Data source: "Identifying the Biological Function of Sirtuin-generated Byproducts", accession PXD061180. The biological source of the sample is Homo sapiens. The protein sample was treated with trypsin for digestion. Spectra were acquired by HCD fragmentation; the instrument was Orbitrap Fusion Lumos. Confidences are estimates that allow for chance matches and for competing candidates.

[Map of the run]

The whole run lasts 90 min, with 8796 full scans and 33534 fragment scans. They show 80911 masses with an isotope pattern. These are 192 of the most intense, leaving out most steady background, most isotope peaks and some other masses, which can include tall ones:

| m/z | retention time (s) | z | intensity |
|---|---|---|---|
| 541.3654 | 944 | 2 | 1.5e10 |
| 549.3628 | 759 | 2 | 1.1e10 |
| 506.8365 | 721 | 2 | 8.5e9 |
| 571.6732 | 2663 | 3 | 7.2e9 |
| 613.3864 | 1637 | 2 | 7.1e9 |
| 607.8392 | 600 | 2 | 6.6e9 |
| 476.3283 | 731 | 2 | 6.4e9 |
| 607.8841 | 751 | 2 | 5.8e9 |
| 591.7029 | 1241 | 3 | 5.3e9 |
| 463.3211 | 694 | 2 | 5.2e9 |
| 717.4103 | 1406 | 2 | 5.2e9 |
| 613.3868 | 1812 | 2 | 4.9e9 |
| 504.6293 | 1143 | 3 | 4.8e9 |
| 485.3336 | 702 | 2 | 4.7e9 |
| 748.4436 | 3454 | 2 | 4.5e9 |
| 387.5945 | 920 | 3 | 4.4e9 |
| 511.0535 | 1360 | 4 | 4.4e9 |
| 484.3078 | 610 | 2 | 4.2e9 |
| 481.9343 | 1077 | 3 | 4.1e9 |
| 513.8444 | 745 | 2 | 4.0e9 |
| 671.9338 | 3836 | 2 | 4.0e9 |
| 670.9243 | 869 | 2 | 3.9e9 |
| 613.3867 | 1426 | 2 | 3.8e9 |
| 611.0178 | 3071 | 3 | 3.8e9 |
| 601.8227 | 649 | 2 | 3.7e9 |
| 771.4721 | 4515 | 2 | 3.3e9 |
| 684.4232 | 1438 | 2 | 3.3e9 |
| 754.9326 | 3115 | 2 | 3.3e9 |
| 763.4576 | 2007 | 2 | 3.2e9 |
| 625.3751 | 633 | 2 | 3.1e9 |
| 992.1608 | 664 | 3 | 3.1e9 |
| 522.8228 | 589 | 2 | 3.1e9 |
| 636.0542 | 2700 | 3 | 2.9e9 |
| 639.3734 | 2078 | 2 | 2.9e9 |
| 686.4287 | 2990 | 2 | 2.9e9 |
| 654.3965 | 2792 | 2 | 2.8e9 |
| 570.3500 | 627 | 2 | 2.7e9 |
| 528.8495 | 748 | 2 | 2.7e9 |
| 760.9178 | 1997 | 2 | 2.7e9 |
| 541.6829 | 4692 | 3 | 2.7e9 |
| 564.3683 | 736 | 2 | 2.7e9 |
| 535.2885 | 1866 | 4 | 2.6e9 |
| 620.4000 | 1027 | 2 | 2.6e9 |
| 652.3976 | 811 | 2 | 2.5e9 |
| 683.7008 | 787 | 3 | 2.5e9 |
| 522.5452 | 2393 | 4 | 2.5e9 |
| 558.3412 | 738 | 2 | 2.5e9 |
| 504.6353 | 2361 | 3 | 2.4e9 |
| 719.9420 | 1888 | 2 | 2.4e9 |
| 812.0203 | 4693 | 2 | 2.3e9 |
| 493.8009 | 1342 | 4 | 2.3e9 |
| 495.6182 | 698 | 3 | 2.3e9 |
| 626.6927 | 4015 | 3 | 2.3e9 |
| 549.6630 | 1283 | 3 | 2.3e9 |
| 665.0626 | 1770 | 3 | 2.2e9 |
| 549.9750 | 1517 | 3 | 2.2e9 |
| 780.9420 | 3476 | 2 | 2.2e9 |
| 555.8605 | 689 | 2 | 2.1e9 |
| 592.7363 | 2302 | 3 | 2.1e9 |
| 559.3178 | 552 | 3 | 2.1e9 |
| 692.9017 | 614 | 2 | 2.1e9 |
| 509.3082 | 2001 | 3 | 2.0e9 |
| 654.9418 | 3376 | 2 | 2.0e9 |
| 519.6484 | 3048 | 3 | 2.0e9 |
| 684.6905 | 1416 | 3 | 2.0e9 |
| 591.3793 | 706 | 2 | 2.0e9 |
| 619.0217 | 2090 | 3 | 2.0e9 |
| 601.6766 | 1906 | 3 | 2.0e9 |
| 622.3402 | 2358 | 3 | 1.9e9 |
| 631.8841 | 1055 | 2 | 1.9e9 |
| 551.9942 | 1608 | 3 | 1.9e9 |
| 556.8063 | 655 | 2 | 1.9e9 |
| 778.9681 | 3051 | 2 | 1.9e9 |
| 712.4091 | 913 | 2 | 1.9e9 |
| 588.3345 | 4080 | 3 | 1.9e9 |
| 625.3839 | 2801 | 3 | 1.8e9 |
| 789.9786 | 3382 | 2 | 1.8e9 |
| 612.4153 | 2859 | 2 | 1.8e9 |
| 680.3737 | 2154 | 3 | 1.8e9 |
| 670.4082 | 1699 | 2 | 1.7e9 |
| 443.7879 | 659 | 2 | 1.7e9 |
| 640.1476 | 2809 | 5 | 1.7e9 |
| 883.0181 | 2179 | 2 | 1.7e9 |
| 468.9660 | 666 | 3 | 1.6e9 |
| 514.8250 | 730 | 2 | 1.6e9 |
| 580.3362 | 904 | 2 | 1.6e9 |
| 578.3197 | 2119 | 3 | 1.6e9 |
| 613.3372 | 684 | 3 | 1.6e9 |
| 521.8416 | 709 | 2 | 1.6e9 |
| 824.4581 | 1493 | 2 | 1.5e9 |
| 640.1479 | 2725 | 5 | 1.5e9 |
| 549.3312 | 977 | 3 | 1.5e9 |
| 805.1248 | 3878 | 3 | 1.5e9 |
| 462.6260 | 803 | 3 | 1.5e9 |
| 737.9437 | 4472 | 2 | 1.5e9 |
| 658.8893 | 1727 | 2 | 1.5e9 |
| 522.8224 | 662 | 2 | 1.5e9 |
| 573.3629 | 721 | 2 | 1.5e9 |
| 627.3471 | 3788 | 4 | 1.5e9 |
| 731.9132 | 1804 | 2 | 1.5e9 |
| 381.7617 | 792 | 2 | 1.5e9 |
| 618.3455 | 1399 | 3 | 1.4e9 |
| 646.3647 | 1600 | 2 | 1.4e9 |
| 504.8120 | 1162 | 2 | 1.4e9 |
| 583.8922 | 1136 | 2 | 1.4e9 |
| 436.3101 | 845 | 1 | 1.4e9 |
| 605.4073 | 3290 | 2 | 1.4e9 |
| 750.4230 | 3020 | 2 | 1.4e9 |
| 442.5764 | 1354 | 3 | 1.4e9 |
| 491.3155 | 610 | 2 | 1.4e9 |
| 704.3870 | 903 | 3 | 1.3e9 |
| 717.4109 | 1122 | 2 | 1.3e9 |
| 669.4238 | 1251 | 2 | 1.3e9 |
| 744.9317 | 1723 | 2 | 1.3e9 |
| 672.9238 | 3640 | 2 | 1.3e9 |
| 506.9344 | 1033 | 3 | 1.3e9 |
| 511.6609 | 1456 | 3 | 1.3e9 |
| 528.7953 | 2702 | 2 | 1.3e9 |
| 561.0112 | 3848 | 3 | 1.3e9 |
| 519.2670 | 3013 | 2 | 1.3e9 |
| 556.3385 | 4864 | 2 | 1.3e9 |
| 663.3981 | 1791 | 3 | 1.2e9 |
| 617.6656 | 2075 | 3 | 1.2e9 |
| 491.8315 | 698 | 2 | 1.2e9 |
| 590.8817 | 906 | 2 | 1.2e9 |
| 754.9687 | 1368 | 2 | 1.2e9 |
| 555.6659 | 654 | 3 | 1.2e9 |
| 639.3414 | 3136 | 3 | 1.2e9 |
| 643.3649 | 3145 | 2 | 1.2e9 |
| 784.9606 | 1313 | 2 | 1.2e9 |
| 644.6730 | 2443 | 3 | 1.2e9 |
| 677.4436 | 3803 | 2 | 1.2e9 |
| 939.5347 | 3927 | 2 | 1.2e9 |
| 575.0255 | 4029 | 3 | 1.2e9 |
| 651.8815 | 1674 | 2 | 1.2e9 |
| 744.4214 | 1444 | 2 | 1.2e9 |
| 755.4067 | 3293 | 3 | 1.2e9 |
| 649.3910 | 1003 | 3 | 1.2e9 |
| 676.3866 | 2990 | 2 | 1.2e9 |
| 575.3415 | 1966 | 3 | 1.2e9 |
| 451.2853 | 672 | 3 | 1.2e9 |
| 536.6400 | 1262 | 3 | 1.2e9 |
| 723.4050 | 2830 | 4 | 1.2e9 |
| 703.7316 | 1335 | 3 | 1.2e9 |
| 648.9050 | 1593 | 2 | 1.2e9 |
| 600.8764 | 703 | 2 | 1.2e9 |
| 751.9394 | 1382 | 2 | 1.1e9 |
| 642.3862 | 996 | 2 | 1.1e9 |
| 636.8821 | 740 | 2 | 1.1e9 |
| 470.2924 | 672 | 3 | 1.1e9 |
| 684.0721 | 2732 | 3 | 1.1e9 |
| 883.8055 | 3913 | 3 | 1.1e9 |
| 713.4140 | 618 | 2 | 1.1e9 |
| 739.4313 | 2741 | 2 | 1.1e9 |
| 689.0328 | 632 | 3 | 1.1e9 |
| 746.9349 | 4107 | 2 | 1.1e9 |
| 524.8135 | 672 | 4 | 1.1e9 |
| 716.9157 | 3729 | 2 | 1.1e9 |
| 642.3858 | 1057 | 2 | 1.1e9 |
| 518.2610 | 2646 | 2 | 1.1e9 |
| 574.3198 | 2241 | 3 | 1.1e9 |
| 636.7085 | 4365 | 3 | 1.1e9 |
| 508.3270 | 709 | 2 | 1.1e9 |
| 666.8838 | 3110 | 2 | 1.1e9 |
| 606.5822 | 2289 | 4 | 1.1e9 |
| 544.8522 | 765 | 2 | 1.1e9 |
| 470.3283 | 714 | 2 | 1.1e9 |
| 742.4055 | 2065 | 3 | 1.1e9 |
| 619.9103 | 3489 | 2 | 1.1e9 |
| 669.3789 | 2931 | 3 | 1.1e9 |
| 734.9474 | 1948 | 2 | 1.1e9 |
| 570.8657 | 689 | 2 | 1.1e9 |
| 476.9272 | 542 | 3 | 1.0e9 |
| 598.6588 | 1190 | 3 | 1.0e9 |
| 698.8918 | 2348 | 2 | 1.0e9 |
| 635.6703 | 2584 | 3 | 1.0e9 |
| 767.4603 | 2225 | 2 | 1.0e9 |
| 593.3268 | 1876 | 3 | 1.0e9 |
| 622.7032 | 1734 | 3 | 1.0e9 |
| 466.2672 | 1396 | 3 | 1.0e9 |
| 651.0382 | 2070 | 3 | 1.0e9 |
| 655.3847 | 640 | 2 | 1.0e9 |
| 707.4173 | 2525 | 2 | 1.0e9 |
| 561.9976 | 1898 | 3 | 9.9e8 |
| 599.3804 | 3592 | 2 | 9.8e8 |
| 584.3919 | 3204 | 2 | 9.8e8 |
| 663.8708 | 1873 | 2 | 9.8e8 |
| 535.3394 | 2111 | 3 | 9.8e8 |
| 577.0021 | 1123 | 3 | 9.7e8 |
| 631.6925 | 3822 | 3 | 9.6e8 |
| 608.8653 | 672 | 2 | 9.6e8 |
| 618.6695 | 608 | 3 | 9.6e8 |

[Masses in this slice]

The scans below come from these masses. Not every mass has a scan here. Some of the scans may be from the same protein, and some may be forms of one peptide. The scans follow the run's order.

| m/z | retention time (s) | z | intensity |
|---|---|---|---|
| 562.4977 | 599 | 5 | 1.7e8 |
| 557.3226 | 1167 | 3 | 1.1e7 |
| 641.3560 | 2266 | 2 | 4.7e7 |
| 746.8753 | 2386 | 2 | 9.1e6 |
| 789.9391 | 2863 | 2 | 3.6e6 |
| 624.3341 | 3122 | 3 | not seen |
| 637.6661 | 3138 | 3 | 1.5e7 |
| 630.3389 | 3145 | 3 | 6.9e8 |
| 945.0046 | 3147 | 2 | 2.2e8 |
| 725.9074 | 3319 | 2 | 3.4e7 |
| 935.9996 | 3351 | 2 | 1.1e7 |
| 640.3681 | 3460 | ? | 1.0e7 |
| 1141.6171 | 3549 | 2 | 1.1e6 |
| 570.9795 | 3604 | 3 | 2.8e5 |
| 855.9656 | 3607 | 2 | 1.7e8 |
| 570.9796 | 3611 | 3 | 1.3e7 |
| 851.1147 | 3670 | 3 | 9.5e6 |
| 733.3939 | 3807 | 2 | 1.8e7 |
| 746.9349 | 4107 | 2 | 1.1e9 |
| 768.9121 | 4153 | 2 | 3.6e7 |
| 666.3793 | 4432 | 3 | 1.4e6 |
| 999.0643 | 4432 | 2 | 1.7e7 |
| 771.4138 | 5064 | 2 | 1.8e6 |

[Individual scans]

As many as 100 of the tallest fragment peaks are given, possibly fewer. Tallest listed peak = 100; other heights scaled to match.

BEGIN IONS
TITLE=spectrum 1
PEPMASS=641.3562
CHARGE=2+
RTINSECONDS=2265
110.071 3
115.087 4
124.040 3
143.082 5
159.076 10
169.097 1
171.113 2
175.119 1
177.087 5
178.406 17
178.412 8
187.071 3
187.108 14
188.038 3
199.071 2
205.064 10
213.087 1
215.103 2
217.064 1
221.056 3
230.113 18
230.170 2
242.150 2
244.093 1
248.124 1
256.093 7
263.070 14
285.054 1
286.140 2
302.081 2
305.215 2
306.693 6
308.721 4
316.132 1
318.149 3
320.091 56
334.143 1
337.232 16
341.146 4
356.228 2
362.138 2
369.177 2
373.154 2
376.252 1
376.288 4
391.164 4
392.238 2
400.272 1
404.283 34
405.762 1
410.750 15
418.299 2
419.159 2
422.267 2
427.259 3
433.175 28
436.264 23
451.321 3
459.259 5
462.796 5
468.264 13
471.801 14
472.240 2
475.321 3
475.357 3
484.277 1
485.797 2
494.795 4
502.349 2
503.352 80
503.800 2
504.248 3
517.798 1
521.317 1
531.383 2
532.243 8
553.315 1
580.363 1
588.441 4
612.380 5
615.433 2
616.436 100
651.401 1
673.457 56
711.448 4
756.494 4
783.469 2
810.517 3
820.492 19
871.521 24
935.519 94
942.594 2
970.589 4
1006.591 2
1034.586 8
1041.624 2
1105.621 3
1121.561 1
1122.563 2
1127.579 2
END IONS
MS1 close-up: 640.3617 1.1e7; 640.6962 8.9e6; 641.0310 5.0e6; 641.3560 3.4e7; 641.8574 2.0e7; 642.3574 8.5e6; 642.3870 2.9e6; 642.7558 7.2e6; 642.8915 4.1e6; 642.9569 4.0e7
First choice: (tmtpro)-VVIGM(ox)DVAAS (99%)
Protein: Alpha-enolase (ENO1, P06733) (or a close relative)
Annotated peaks:
115.087	int AA-28
143.082	int AA
159.076	y2-18
171.113	int IG
177.087	y2
187.108	int DV-28
205.064	int GM(ox)
215.103	int DV
230.113	y3-18
242.150	int VAA
248.124	y3
263.070	int M(ox)D
286.140	int DVA
305.215	intact tag
318.149	int IGM(ox)
320.091	int GM(ox)D
362.138	int M(ox)DV
376.288	a1
404.283	b1
419.159	int GM(ox)DV
433.175	int IGM(ox)D
475.357	a2
503.352	b2
588.441	a3
616.436	b3
673.457	b4
756.494	b5-64
820.492	b5
871.521	b6-64
935.519	b6
970.589	b7-64
1006.591	a7
1034.586	b7
1041.624	b8-64
1105.621	b8

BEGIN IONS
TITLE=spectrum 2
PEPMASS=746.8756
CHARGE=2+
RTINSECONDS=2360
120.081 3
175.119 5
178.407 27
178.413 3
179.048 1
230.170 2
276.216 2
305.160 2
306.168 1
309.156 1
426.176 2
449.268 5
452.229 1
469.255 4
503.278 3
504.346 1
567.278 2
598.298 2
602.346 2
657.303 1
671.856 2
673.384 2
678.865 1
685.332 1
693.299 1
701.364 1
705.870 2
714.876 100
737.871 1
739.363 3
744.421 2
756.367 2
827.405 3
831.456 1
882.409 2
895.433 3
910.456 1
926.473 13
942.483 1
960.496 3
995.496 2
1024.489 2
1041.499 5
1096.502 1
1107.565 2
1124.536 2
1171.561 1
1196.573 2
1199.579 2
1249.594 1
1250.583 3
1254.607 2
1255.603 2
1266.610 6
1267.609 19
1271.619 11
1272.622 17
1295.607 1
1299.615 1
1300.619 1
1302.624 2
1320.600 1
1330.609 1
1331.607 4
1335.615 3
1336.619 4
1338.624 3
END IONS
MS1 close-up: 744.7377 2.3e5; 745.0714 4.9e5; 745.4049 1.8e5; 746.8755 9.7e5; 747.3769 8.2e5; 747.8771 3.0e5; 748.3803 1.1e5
First choice: (tmtpro)-M(ox)DVAASEFFR (99%)
Protein: Alpha-enolase (ENO1, P06733)
Annotated peaks:
120.081	imm F
175.119	y1
305.160	y2-17
452.229	y3-17
469.255	y3
503.278	b2-64
567.278	b2
598.298	y4
602.346	b3-64
673.384	b4-64
685.332	y5
714.876	prec-64^2+
737.871	prec-18^2+
744.421	b5-64
756.367	y6
827.405	y7
831.456	b6-64
926.473	y8
960.496	b7-64
1024.489	b7
1041.499	y9
1107.565	b8-64
1171.561	b8
1300.619	b9-18

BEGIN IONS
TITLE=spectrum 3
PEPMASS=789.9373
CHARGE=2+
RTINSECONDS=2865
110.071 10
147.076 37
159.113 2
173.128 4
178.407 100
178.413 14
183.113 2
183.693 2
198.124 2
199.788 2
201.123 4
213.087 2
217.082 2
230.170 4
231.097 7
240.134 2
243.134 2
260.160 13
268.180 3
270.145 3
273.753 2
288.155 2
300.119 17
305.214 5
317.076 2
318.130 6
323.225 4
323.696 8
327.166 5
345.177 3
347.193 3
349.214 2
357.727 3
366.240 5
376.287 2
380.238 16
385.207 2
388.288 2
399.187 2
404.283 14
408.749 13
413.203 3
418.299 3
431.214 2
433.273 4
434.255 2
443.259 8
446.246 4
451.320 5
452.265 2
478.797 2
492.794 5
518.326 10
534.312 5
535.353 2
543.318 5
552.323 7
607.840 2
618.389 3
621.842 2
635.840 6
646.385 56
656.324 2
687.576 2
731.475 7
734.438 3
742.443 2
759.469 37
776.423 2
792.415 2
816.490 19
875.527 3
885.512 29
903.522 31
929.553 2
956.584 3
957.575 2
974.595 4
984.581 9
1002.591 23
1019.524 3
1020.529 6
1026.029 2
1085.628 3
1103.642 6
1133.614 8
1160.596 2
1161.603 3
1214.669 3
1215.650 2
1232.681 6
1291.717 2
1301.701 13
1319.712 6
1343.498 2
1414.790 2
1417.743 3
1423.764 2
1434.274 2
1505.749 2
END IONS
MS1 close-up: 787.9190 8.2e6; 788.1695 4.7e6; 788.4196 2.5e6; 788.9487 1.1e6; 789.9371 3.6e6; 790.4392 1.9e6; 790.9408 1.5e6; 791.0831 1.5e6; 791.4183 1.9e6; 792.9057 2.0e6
First choice: (tmtpro)-VNQIGSVTESIQ (50%); alternatively (tmtpro)-VNQIGSVTESLQ (50%)
These differ only by I and L, which have the same mass.
Protein: Alpha-enolase (ENO1, P06733) (or a close relative)
Annotated peaks (top candidate):
147.076	y1
173.128	int VT-28
183.113	int VT-18
201.123	int VT
213.087	int TE-18
217.082	int ES
231.097	int TE
243.134	y2-17
260.160	y2
270.145	int SVT-18
288.155	int SVT
300.119	int TES-18
305.214	intact tag
318.130	int TES
345.177	int GSVT
347.193	y3
376.287	a1
404.283	b1
431.214	int TESI
518.326	b2
618.389	a3
646.385	b3
731.475	a4
742.443	b4-17
759.469	b4
816.490	b5
875.527	a6
885.512	b6-18
903.522	b6
974.595	a7
984.581	b7-18
1002.591	b7
1085.628	b8-18
1103.642	b8
1214.669	b9-18
1215.650	b9-17
1232.681	b9
1291.717	a10
1301.701	b10-18
1319.712	b10
1414.790	b11-18

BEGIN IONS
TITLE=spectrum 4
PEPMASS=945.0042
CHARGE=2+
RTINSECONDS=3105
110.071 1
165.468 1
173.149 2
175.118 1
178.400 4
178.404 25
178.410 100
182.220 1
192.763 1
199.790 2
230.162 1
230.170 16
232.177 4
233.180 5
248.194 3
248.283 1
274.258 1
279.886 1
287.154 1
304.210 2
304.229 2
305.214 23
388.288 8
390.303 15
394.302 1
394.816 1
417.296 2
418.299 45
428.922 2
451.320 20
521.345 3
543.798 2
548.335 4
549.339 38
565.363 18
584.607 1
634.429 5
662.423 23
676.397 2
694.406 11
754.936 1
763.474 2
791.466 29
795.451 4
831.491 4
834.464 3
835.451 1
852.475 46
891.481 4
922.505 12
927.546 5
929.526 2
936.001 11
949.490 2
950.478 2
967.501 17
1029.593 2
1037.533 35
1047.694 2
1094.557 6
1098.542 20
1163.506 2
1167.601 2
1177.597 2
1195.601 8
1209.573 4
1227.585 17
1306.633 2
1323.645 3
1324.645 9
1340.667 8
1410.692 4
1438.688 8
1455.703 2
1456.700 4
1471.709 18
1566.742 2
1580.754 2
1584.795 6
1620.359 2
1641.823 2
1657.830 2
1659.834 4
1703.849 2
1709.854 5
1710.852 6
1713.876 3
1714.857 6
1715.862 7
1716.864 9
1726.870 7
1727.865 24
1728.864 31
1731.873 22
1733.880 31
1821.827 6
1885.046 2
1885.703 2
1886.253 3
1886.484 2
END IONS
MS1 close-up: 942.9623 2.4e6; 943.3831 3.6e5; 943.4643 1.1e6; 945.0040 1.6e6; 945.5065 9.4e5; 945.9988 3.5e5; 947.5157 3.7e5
First choice: (tmtpro)-LMIEMDGTENK(tmtpro) (99%)
Protein: Alpha-enolase (ENO1, P06733)
Annotated peaks:
305.214	intact tag
390.303	a1
418.299	b1
451.320	y1
521.345	a2
548.335	y2-17
549.339	b2
565.363	y2
634.429	a3
662.423	b3
676.397	y3-18
694.406	y3
763.474	a4
791.466	b4
795.451	y4
834.464	y5-18
835.451	y5-17
852.475	y5
922.505	b5
936.001	prec-18^2+
949.490	y6-18
950.478	y6-17
967.501	y6
1037.533	b6
1094.557	b7
1098.542	y7
1167.601	a8
1177.597	b8-18
1195.601	b8
1209.573	y8-18
1227.585	y8
1306.633	b9-18
1323.645	y9-17
1324.645	b9
1340.667	y9
1410.692	a10
1438.688	b10
1471.709	y10

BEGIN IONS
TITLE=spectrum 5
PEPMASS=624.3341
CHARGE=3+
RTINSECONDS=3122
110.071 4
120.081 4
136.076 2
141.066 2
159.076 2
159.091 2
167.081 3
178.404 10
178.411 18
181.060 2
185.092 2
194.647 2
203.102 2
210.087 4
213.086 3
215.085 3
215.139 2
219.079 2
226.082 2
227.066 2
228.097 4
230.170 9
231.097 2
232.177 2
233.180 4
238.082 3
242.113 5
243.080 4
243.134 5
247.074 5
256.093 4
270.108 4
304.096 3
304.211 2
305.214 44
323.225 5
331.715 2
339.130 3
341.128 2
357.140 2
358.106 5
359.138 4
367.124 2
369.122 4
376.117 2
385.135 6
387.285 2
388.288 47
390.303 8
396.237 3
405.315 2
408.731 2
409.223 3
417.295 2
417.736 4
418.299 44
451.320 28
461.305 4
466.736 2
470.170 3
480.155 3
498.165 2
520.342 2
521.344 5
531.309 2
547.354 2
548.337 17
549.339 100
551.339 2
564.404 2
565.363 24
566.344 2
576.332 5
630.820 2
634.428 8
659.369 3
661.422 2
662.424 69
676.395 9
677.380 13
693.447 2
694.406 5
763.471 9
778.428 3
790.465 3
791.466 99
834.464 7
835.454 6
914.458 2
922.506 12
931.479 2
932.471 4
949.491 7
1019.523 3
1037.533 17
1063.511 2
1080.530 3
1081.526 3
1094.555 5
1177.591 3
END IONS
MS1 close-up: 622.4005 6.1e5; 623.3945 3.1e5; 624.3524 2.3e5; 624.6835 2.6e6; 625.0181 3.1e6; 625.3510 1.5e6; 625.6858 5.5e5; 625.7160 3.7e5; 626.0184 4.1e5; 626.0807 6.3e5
Against scan 4, this peptide measures about 18.01 Da lighter. Shared peaks include scan 4's b3, b4, b5, b6, b7, y1, y2 and y3. Shifted by that mass: that scan's b8 to 1177.591, y5 to 834.464, y6 to 949.491, y7 to 1080.530.
First choice: (tmtpro)-LMIEMDGT(-h2o)ENK(tmtpro) (85%)
Protein: Alpha-enolase (ENO1, P06733)
Annotated peaks:
141.066	int GT(-h2o)
185.092	int T(-h2o)E-28
213.086	int T(-h2o)E
215.139	int IE-28
219.079	int MD-28
238.082	int DGT(-h2o)-18
243.134	int IE
247.074	int MD
256.093	int DGT(-h2o)
270.108	int GT(-h2o)E
304.096	int MDG
305.214	intact tag
358.106	int EMD-18
376.117	int EMD
385.135	int DGT(-h2o)E
390.303	a1
408.731	y5-18^2+
409.223	y5-17^2+
417.736	y5^2+
418.299	b1
451.320	y1
466.736	y6-17^2+
521.344	a2
547.354	y2-18
548.337	y2-17
549.339	b2
565.363	y2
634.428	a3
662.424	b3
676.395	y3-18
677.380	y3-17
694.406	y3
763.471	a4
791.466	b4
834.464	y5
922.506	b5
931.479	y6-18
932.471	y6-17
949.491	y6
1019.523	b6-18
1037.533	b6
1063.511	y7-17
1080.530	y7
1081.526	y7 isotope
1094.555	b7
1177.591	b8

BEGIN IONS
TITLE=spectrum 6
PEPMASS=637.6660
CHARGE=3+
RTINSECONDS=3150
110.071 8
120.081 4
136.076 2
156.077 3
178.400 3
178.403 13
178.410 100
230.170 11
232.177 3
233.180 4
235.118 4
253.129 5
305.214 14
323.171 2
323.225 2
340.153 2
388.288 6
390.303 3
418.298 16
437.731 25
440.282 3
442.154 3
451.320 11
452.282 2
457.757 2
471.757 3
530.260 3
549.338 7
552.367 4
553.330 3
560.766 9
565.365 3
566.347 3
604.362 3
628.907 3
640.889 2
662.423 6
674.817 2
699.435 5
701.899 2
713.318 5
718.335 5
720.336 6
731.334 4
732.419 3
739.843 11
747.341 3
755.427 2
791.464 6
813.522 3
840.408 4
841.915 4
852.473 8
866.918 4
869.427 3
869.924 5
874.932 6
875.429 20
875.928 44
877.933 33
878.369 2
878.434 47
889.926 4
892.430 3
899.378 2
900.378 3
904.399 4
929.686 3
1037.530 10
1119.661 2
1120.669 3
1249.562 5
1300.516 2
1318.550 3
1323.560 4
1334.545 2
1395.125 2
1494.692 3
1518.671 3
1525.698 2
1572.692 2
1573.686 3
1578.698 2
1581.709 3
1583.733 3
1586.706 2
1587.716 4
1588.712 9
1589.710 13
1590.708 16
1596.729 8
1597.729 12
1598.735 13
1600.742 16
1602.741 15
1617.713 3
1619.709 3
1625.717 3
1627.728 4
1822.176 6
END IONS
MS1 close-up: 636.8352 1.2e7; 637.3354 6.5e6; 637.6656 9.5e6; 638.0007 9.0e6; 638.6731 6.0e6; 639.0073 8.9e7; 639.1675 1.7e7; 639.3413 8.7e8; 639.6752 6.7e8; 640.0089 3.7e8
First choice: (tmtpro)-LMIEMDGTENK(tmtpro) plus a sodium ion in place of a proton (+21.982 Da), site not determined (40%)
Protein: Alpha-enolase (ENO1, P06733), if the peptide is right
Annotated peaks:
305.214	intact tag
390.303	a1
418.298	b1
437.731	y5^2+
451.320	y1
549.338	b2
560.766	y7^2+
565.365	y2
662.423	b3
747.341	y10^2+
791.464	b4
1037.530	b6
1249.562	y8

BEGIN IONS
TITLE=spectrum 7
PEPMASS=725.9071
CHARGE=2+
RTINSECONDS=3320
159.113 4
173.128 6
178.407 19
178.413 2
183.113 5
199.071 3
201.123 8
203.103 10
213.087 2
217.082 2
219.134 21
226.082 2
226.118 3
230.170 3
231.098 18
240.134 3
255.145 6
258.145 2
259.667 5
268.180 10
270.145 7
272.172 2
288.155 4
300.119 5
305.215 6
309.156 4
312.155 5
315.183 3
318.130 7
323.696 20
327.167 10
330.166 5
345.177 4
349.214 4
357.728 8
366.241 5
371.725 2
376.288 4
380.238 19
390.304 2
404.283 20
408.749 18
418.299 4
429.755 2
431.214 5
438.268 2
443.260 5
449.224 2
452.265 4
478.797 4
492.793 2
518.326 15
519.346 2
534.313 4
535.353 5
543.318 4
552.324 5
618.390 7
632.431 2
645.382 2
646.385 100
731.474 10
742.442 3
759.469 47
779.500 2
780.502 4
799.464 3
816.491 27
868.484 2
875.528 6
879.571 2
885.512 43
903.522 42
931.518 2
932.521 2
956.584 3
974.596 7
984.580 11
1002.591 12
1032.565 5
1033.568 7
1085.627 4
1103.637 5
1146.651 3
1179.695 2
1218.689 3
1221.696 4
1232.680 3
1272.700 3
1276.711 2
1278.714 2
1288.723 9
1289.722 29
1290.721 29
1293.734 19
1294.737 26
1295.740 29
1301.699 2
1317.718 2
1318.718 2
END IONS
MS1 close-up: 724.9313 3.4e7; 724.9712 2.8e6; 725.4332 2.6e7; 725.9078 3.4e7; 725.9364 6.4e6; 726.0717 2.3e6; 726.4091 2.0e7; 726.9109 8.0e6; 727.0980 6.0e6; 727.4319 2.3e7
First choice: (tmtpro)-VNQIGSVTESI (50%); alternatively (tmtpro)-VNQIGSVTESL (50%)
These differ only by I and L, which have the same mass.
Protein: Alpha-enolase (ENO1, P06733) (or a close relative)
Annotated peaks (top candidate):
199.071	int ES-18
201.123	y2-18
203.103	int TE-28
213.087	int TE-18
217.082	int ES
219.134	y2
231.098	int TE
240.134	int IGS-18
258.145	int IGS
270.145	int SVT-18
288.155	int SVT
300.119	int TES-18
305.215	intact tag
318.130	int TES
330.166	y3-18
345.177	int GSVT
376.288	a1
404.283	b1
431.214	y4-18
449.224	y4
518.326	b2
618.390	a3
646.385	b3
731.474	a4
742.442	b4-17
759.469	b4
799.464	b5-17
816.491	b5
875.528	a6
885.512	b6-18
903.522	b6
974.596	a7
984.580	b7-18
1002.591	b7
1085.627	b8-18
1103.637	b8
1232.680	b9
1301.699	b10-18

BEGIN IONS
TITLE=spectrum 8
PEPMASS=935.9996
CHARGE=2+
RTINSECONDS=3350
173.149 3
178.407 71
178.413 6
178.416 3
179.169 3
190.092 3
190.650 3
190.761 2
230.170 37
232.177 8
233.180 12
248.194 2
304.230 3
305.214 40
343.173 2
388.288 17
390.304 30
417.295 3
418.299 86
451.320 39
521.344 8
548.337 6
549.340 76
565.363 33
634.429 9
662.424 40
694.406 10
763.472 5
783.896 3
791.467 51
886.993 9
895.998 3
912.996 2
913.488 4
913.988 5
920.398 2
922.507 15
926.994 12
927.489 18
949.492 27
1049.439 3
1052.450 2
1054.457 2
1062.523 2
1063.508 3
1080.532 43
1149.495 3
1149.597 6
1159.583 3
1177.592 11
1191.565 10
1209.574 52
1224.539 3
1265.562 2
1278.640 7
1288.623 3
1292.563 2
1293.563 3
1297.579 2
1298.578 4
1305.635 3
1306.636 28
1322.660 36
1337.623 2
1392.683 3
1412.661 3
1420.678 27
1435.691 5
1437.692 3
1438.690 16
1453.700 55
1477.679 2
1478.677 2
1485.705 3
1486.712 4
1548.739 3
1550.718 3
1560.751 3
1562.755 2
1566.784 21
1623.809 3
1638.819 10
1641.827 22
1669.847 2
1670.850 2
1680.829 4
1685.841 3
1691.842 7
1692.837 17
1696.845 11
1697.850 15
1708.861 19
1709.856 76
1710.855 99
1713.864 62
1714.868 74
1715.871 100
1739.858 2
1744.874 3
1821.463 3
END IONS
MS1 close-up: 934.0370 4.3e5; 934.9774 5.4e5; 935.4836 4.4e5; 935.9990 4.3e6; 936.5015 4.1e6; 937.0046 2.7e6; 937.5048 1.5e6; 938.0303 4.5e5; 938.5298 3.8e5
First choice: (tmtpro)-LMIEMD(-h2o)GTENK(tmtpro) (45%); alternatively (tmtpro)-LMIEMDGT(-h2o)ENK(tmtpro) (45%)
The doubt is over which residue is modified.
Protein: Alpha-enolase (ENO1, P06733)
Annotated peaks (top candidate):
305.214	intact tag
390.304	a1
418.299	b1
451.320	y1
521.344	a2
548.337	y2-17
549.340	b2
565.363	y2
634.429	a3
662.424	b3
694.406	y3
763.472	a4
791.467	b4
922.507	b5
926.994	prec-18^2+
927.489	prec-17^2+
949.492	y6
1062.523	y7-18
1063.508	y7-17
1080.532	y7
1149.597	a8
1159.583	b8-18
1177.592	b8
1191.565	y8-18
1209.574	y8
1278.640	a9
1288.623	b9-18
1305.635	y9-17
1306.636	b9
1322.660	y9
1392.683	a10
1420.678	b10
1435.691	y10-18
1453.700	y10

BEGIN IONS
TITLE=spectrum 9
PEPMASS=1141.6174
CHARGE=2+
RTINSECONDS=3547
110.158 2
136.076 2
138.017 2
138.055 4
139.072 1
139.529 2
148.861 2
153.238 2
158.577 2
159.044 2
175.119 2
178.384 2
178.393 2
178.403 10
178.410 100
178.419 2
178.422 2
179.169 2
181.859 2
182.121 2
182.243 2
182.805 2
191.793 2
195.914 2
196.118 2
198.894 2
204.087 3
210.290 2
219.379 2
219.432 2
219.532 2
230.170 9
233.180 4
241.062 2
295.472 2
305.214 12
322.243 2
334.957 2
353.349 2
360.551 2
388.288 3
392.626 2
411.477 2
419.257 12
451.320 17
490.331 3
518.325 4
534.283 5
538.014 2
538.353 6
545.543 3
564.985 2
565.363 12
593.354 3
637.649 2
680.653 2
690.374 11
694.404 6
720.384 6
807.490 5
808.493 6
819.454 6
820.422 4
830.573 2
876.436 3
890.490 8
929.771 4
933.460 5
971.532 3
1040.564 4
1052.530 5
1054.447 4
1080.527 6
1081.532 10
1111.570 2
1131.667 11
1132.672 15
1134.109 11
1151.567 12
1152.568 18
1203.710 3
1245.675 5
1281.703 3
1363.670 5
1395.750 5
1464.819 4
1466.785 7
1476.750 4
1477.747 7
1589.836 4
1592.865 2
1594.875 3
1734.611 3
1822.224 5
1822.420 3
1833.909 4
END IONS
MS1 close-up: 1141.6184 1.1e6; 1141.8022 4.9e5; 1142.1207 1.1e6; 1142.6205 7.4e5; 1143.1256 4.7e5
First choice: (tmtpro)-NVGDEGGFAPNILENK(tmtpro) (99%)
Protein: Alpha-enolase (ENO1, P06733)
Annotated peaks:
305.214	intact tag
419.257	b1
451.320	y1
490.331	a2
518.325	b2
565.363	y2
690.374	b4
694.404	y3
807.490	y4
876.436	b6
933.460	b7
1052.530	a8
1080.527	b8
1131.667	y7
1132.672	y7 isotope
1151.567	b9
1592.865	y12

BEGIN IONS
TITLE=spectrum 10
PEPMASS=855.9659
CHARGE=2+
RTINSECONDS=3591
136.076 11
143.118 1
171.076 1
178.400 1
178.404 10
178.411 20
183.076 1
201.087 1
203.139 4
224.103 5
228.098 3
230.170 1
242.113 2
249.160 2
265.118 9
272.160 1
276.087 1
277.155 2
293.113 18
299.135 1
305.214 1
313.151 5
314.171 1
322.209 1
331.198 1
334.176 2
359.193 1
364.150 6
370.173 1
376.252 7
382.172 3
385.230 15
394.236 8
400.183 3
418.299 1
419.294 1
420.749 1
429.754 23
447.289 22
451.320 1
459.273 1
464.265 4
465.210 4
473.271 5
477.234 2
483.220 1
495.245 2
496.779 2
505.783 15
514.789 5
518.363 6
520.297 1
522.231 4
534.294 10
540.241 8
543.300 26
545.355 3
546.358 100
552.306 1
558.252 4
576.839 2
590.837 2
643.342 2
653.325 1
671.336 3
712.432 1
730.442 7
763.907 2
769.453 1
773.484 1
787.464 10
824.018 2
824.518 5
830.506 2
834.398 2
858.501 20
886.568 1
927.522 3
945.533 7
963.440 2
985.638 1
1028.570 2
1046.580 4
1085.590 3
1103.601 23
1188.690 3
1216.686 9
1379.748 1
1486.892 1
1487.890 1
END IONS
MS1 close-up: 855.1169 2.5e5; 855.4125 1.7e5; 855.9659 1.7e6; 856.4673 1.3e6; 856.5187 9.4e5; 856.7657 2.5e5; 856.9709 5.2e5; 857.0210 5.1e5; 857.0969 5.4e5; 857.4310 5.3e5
First choice: (tmtpro)-AAVPSGASTGIYEAL (99%)
Protein: Alpha-enolase (ENO1, P06733) (or a close relative)
Annotated peaks:
136.076	imm Y
183.076	int EA-18
201.087	int EA
203.139	y2
224.103	int PSG-18
242.113	int PSG
249.160	int IY-28
265.118	int YE-28
272.160	int TGI
277.155	int IY
293.113	int YE
305.214	intact tag
313.151	int PSGA
314.171	y3-18
334.176	int GIY
359.193	int STGI
364.150	int YEA
376.252	b1
400.183	int PSGAS
419.294	a2
447.289	b2
477.234	y4-18
495.245	y4
518.363	a3
546.358	b3
712.432	b5-18
730.442	b5
769.453	b6-18
787.464	b6
830.506	a7
858.501	b7
927.522	b8-18
945.533	b8
1028.570	b9-18
1046.580	b9
1085.590	b10-18
1103.601	b10
1188.690	a11
1216.686	b11
1379.748	b12

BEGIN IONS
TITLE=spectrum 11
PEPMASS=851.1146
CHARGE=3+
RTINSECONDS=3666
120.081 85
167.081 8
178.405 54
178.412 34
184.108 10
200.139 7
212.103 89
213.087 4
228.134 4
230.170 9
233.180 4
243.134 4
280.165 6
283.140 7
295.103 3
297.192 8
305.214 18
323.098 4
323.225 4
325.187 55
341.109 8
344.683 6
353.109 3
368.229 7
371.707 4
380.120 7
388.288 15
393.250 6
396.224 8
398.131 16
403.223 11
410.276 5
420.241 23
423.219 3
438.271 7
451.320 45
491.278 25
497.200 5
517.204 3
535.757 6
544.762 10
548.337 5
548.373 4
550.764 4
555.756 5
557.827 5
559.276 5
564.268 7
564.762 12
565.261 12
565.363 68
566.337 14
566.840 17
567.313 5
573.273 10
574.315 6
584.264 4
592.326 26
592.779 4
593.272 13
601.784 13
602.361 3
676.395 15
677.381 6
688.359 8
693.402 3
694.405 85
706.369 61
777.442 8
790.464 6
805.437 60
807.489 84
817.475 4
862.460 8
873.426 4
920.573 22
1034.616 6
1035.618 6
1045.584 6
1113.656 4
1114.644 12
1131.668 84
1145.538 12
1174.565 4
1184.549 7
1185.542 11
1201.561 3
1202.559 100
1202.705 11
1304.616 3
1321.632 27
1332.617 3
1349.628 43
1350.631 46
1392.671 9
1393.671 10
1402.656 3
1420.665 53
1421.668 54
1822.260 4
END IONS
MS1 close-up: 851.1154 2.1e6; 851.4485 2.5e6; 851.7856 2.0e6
Compared with scan 9, this peptide measures about 269.10 Da heavier. The peaks in common include scan 9's y1, y2, y3, y4 and y7. Shifted by that mass: that scan's b6 to 1145.538 (b9 here), b7 to 1202.559 (b10 here), b8 to 1349.628 (b11 here), b9 to 1420.665 (b12 here).
First choice: (tmtpro)-DATNVGD(-h2o)EGGFAPNILENK(tmtpro) (55%); alternatively (tmtpro)-DATNVGDE(-h2o)GGFAPNILENK(tmtpro) (35%)
The doubt is over which residue is modified.
Protein: Alpha-enolase (ENO1, P06733)
Annotated peaks (top candidate):
120.081	imm F
184.108	int PN-28
200.139	int NI-28
212.103	int PN
228.134	int NI
243.134	int LE
283.140	int APN
305.214	intact tag
325.187	int PNI
341.109	int GD(-h2o)EG
396.224	int APNI
420.241	b1
438.271	int PNIL
451.320	y1
491.278	b2
548.337	y2-17
557.827	y7-17^2+
565.363	y2
566.337	y7^2+
566.840	y7^2+ isotope
567.313	int PNILE
574.315	b3-18
592.326	b3
676.395	y3-18
677.381	y3-17
688.359	b4-18
694.405	y3
706.369	b4
777.442	a5
790.464	y4-17
805.437	b5
807.489	y4
862.460	b6
920.573	y5
1034.616	y6
1035.618	y6 isotope
1113.656	y7-18
1114.644	y7-17
1131.668	y7
1145.538	b9
1174.565	a10
1184.549	b10-18
1185.542	b10-17
1202.559	b10
1202.705	y8
1321.632	a11
1349.628	b11
1350.631	b11 isotope
1392.671	a12
1393.671	a12 isotope
1402.656	b12-18
1420.665	b12
1421.668	b12 isotope

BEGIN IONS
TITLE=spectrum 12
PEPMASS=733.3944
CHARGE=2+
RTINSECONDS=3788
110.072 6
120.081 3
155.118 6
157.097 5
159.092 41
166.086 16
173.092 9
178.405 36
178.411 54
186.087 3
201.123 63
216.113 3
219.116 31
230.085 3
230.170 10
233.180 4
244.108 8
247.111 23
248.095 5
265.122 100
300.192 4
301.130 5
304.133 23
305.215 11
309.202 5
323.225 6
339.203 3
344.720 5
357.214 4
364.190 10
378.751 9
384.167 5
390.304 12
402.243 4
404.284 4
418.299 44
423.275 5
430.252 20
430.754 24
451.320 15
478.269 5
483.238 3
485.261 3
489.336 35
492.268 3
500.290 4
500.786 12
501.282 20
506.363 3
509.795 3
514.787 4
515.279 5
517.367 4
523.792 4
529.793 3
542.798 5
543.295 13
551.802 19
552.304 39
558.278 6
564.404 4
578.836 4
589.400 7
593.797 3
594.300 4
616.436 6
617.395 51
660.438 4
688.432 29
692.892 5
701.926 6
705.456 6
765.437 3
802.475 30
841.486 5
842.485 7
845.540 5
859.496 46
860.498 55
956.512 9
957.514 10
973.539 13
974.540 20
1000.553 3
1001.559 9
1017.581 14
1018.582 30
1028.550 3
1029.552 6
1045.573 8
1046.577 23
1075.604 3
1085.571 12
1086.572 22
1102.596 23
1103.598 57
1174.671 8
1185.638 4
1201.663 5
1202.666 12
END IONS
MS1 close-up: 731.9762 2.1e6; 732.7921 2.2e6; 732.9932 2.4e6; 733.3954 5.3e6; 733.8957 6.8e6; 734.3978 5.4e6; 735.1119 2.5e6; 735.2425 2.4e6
First choice: (tmtpro)-LAQANGWGVM(ox)V (99%)
Protein: Alpha-enolase (ENO1, P06733)
Annotated peaks:
159.092	imm W
201.123	y2-64
247.111	y2-18
265.122	y2
300.192	y3-64
301.130	int GWG
304.133	int GVM(ox)
305.215	intact tag
357.214	y4-64
364.190	y3
390.304	a1
418.299	b1
489.336	b2
543.295	y5-64
589.400	a3
617.395	b3
660.438	a4
688.432	b4
802.475	b5
841.486	b6-18
859.496	b6
1017.581	a7
1028.550	b7-17
1045.573	b7
1085.571	b8-17
1102.596	b8
1201.663	b9

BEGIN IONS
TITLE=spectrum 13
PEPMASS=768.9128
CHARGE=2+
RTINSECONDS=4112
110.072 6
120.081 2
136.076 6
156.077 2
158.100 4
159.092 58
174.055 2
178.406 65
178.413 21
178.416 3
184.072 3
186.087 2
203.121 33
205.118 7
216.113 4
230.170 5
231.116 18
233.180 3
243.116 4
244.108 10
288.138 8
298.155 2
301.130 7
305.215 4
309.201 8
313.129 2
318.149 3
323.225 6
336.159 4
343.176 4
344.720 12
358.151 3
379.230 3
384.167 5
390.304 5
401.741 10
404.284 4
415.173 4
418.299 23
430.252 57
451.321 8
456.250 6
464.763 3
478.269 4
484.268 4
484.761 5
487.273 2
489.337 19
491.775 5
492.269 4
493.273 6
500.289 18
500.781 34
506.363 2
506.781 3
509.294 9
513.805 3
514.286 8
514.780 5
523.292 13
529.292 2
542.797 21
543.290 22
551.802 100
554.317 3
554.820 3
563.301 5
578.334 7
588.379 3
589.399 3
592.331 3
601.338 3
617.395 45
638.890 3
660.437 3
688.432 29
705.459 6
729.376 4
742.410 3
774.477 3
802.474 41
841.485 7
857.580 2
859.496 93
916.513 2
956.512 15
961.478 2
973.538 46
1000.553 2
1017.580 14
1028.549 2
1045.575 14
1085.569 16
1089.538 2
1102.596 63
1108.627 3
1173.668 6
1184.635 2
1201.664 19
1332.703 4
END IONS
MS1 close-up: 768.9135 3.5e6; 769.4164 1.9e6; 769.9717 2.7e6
Compared with scan 12, the neutral mass is about 71.04 Da heavier. The peaks in common include that scan's b2, b3, b4, b5, b6, b7, b8 and b9. Shifted by that mass: scan 12's y2 to 336.159 (y3 here).
First choice: (tmtpro)-LAQANGWGVMVS (99%)
Protein: Alpha-enolase (ENO1, P06733)
Annotated peaks:
159.092	imm W
205.118	y2
288.138	int GVM
301.130	int GWG
305.215	intact tag
318.149	y3-18
336.159	y3
343.176	int WGV
358.151	int NGW
390.304	a1
415.173	int NGWG
418.299	b1
489.337	b2
589.399	a3
617.395	b3
660.437	a4
688.432	b4
774.477	a5
802.474	b5
841.485	b6-18
859.496	b6
1017.580	a7
1028.549	b7-17
1045.575	b7
1085.569	b8-17
1102.596	b8
1173.668	a9
1184.635	b9-17
1201.664	b9
1332.703	b10

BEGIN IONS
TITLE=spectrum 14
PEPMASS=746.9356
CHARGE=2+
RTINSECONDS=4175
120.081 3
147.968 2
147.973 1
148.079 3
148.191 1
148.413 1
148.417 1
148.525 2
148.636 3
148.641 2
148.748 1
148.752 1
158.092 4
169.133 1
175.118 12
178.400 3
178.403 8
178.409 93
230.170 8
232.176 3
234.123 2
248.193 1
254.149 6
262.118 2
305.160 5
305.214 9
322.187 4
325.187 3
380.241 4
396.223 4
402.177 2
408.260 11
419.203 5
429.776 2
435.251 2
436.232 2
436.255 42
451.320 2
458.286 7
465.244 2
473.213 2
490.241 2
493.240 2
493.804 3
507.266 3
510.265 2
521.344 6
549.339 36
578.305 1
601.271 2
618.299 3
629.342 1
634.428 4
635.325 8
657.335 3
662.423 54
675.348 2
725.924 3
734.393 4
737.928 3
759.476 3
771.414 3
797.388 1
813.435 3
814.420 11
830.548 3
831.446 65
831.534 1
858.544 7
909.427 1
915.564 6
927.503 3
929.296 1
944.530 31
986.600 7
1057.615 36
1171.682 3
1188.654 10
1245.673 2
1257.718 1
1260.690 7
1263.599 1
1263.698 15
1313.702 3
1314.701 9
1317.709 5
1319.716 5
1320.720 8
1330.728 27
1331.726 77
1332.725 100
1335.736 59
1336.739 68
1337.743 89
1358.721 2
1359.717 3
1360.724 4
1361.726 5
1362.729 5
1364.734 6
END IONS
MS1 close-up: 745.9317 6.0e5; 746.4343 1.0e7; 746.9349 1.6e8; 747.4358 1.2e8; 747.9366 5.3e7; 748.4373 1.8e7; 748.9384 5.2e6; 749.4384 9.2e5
First choice: (tmtpro)-MILPVGAANFR (99%)
Protein: Alpha-enolase (ENO1, P06733)
Annotated peaks:
120.081	imm F
158.092	y1-17
175.118	y1
254.149	int PVG
305.160	y2-17
305.214	intact tag
322.187	y2
325.187	int PVGA
396.223	int PVGAA
408.260	a1
419.203	y3-17
436.232	y3
436.255	b1
490.241	y4-17
507.266	y4
510.265	int PVGAAN
521.344	a2
549.339	b2
578.305	y5
618.299	y6-17
634.428	a3
635.325	y6
662.423	b3
734.393	y7
737.928	prec-18^2+
759.476	b4
814.420	y8-17
830.548	a5
831.446	y8
858.544	b5
915.564	b6
927.503	y9-17
944.530	y9
986.600	b7
1057.615	y10
1171.682	b9

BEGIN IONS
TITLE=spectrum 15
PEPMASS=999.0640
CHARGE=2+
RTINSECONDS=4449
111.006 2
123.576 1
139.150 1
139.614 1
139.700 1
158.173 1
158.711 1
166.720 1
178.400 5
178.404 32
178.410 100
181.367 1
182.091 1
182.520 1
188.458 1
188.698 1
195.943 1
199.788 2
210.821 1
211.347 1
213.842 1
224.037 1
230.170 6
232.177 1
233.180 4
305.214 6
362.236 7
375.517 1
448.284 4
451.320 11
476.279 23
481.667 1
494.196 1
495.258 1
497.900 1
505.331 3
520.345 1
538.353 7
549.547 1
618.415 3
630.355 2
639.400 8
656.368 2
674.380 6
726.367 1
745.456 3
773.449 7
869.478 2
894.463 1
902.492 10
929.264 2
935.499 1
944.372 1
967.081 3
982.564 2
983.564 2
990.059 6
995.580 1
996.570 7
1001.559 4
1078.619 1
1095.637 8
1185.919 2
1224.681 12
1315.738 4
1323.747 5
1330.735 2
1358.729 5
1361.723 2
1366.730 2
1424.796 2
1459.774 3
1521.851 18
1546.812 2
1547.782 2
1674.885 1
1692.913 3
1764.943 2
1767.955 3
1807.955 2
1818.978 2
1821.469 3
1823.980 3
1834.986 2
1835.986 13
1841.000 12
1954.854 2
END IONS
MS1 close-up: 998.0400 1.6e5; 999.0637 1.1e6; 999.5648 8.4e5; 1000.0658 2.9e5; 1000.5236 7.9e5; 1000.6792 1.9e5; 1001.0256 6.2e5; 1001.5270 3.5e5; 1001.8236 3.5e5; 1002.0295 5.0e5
First choice: (tmtpro)-GNPTVEVD(-h2o)LFTSK(tmtpro) (85%)
Protein: Alpha-enolase (ENO1, P06733)
Annotated peaks:
305.214	intact tag
362.236	b1
448.284	a2
451.320	y1
476.279	b2
520.345	y2-18
538.353	y2
639.400	y3
656.368	b4-18
674.380	b4
745.456	a5
773.449	b5
902.492	b6
990.059	prec-18^2+
996.570	y6
1001.559	b7
1078.619	y7-17
1095.637	y7
1224.681	y8
1323.747	y9
1330.735	a10
1358.729	b10
1424.796	y10
1459.774	b11
1521.851	y11
1546.812	b12

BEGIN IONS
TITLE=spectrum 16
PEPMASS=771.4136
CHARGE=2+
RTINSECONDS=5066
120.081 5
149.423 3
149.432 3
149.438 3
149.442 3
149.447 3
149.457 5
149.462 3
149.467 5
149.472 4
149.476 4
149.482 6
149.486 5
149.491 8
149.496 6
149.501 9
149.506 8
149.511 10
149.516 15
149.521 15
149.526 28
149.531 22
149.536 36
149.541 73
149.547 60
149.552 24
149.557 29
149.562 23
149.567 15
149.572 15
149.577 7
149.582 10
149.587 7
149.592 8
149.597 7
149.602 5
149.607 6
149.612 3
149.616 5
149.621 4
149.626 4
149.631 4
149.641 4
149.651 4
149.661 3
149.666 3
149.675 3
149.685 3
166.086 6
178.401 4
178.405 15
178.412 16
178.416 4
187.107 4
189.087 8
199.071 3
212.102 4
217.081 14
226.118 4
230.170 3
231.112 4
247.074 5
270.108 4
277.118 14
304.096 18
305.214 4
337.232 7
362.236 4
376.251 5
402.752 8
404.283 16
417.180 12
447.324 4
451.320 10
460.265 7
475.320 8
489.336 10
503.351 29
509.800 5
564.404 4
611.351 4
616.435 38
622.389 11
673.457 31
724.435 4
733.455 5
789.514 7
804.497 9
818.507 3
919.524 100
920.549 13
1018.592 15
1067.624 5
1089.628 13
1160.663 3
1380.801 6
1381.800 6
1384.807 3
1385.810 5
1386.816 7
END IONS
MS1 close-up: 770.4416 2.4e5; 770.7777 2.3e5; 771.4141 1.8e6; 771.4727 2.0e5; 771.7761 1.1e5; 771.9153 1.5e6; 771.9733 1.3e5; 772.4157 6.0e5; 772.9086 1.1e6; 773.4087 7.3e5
Relative to scan 1, this peptide measures about 260.11 Da heavier. Shared peaks include scan 1's b1, b2, b3 and b4.
First choice: (tmtpro)-VVIGMDVAASEF (99%)
Protein: Alpha-enolase (ENO1, P06733) (or a close relative)
Annotated peaks:
120.081	imm F
166.086	y1
277.118	y2-18
304.096	int GMD
305.214	intact tag
404.283	b1
417.180	int IGMD
503.351	b2
616.435	b3
673.457	b4
804.497	b5
919.524	b6
1018.592	b7
1089.628	b8
1160.663	b9

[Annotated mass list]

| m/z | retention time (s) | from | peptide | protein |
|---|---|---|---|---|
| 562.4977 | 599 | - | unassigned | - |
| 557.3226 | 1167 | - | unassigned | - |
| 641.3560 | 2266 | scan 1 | (tmtpro)-VVIGM(ox)DVAAS | ENO1 (or a close relative) |
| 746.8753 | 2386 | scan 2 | (tmtpro)-M(ox)DVAASEFFR | ENO1 |
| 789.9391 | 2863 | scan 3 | (tmtpro)-VNQIGSVTESIQ (I or L uncertain) | ENO1 (or a close relative) |
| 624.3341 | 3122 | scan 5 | (tmtpro)-LMIEMDGT(-h2o)ENK(tmtpro) | ENO1 |
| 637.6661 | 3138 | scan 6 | (tmtpro)-LMIEMDGTENK(tmtpro) plus a sodium ion in place of a proton (+21.982 Da), site not determined (only a guess) | ENO1, if the peptide is right |
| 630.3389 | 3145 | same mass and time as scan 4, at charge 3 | (tmtpro)-LMIEMDGTENK(tmtpro) | ENO1 |
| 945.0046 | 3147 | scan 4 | (tmtpro)-LMIEMDGTENK(tmtpro) | ENO1 |
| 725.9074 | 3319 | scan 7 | (tmtpro)-VNQIGSVTESI (I or L uncertain) | ENO1 (or a close relative) |
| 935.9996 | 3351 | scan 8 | (tmtpro)-LMIEMD(-h2o)GTENK(tmtpro) (site uncertain) | ENO1 |
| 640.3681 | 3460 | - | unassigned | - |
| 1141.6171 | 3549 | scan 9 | (tmtpro)-NVGDEGGFAPNILENK(tmtpro) | ENO1 |
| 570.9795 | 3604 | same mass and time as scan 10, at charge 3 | (tmtpro)-AAVPSGASTGIYEAL | ENO1 (or a close relative) |
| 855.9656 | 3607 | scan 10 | (tmtpro)-AAVPSGASTGIYEAL | ENO1 (or a close relative) |
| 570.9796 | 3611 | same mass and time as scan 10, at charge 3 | (tmtpro)-AAVPSGASTGIYEAL | ENO1 (or a close relative) |
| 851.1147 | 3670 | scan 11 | (tmtpro)-DATNVGD(-h2o)EGGFAPNILENK(tmtpro) (site uncertain) | ENO1 |
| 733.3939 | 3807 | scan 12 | (tmtpro)-LAQANGWGVM(ox)V | ENO1 |
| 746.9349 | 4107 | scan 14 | (tmtpro)-MILPVGAANFR | ENO1 |
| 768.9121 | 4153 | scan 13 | (tmtpro)-LAQANGWGVMVS | ENO1 |
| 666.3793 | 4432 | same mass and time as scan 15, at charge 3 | (tmtpro)-GNPTVEVD(-h2o)LFTSK(tmtpro) | ENO1 |
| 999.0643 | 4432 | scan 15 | (tmtpro)-GNPTVEVD(-h2o)LFTSK(tmtpro) | ENO1 |
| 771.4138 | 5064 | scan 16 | (tmtpro)-VVIGMDVAASEF | ENO1 (or a close relative) |

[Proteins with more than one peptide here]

- Scans 1, 2, 3, 4, 5, 7, 8, 9, 10, 11, 12, 13, 14, 15 and 16: 13 peptides of Alpha-enolase (ENO1, P06733). These scans cover residues 16-28, 33-47, 93-103, 169-179, 203-221, 240-253, 344-355 and 359-370 of its 434 residues. 5 of the peptides could also come from a close relative. Scan 6 may belong here too.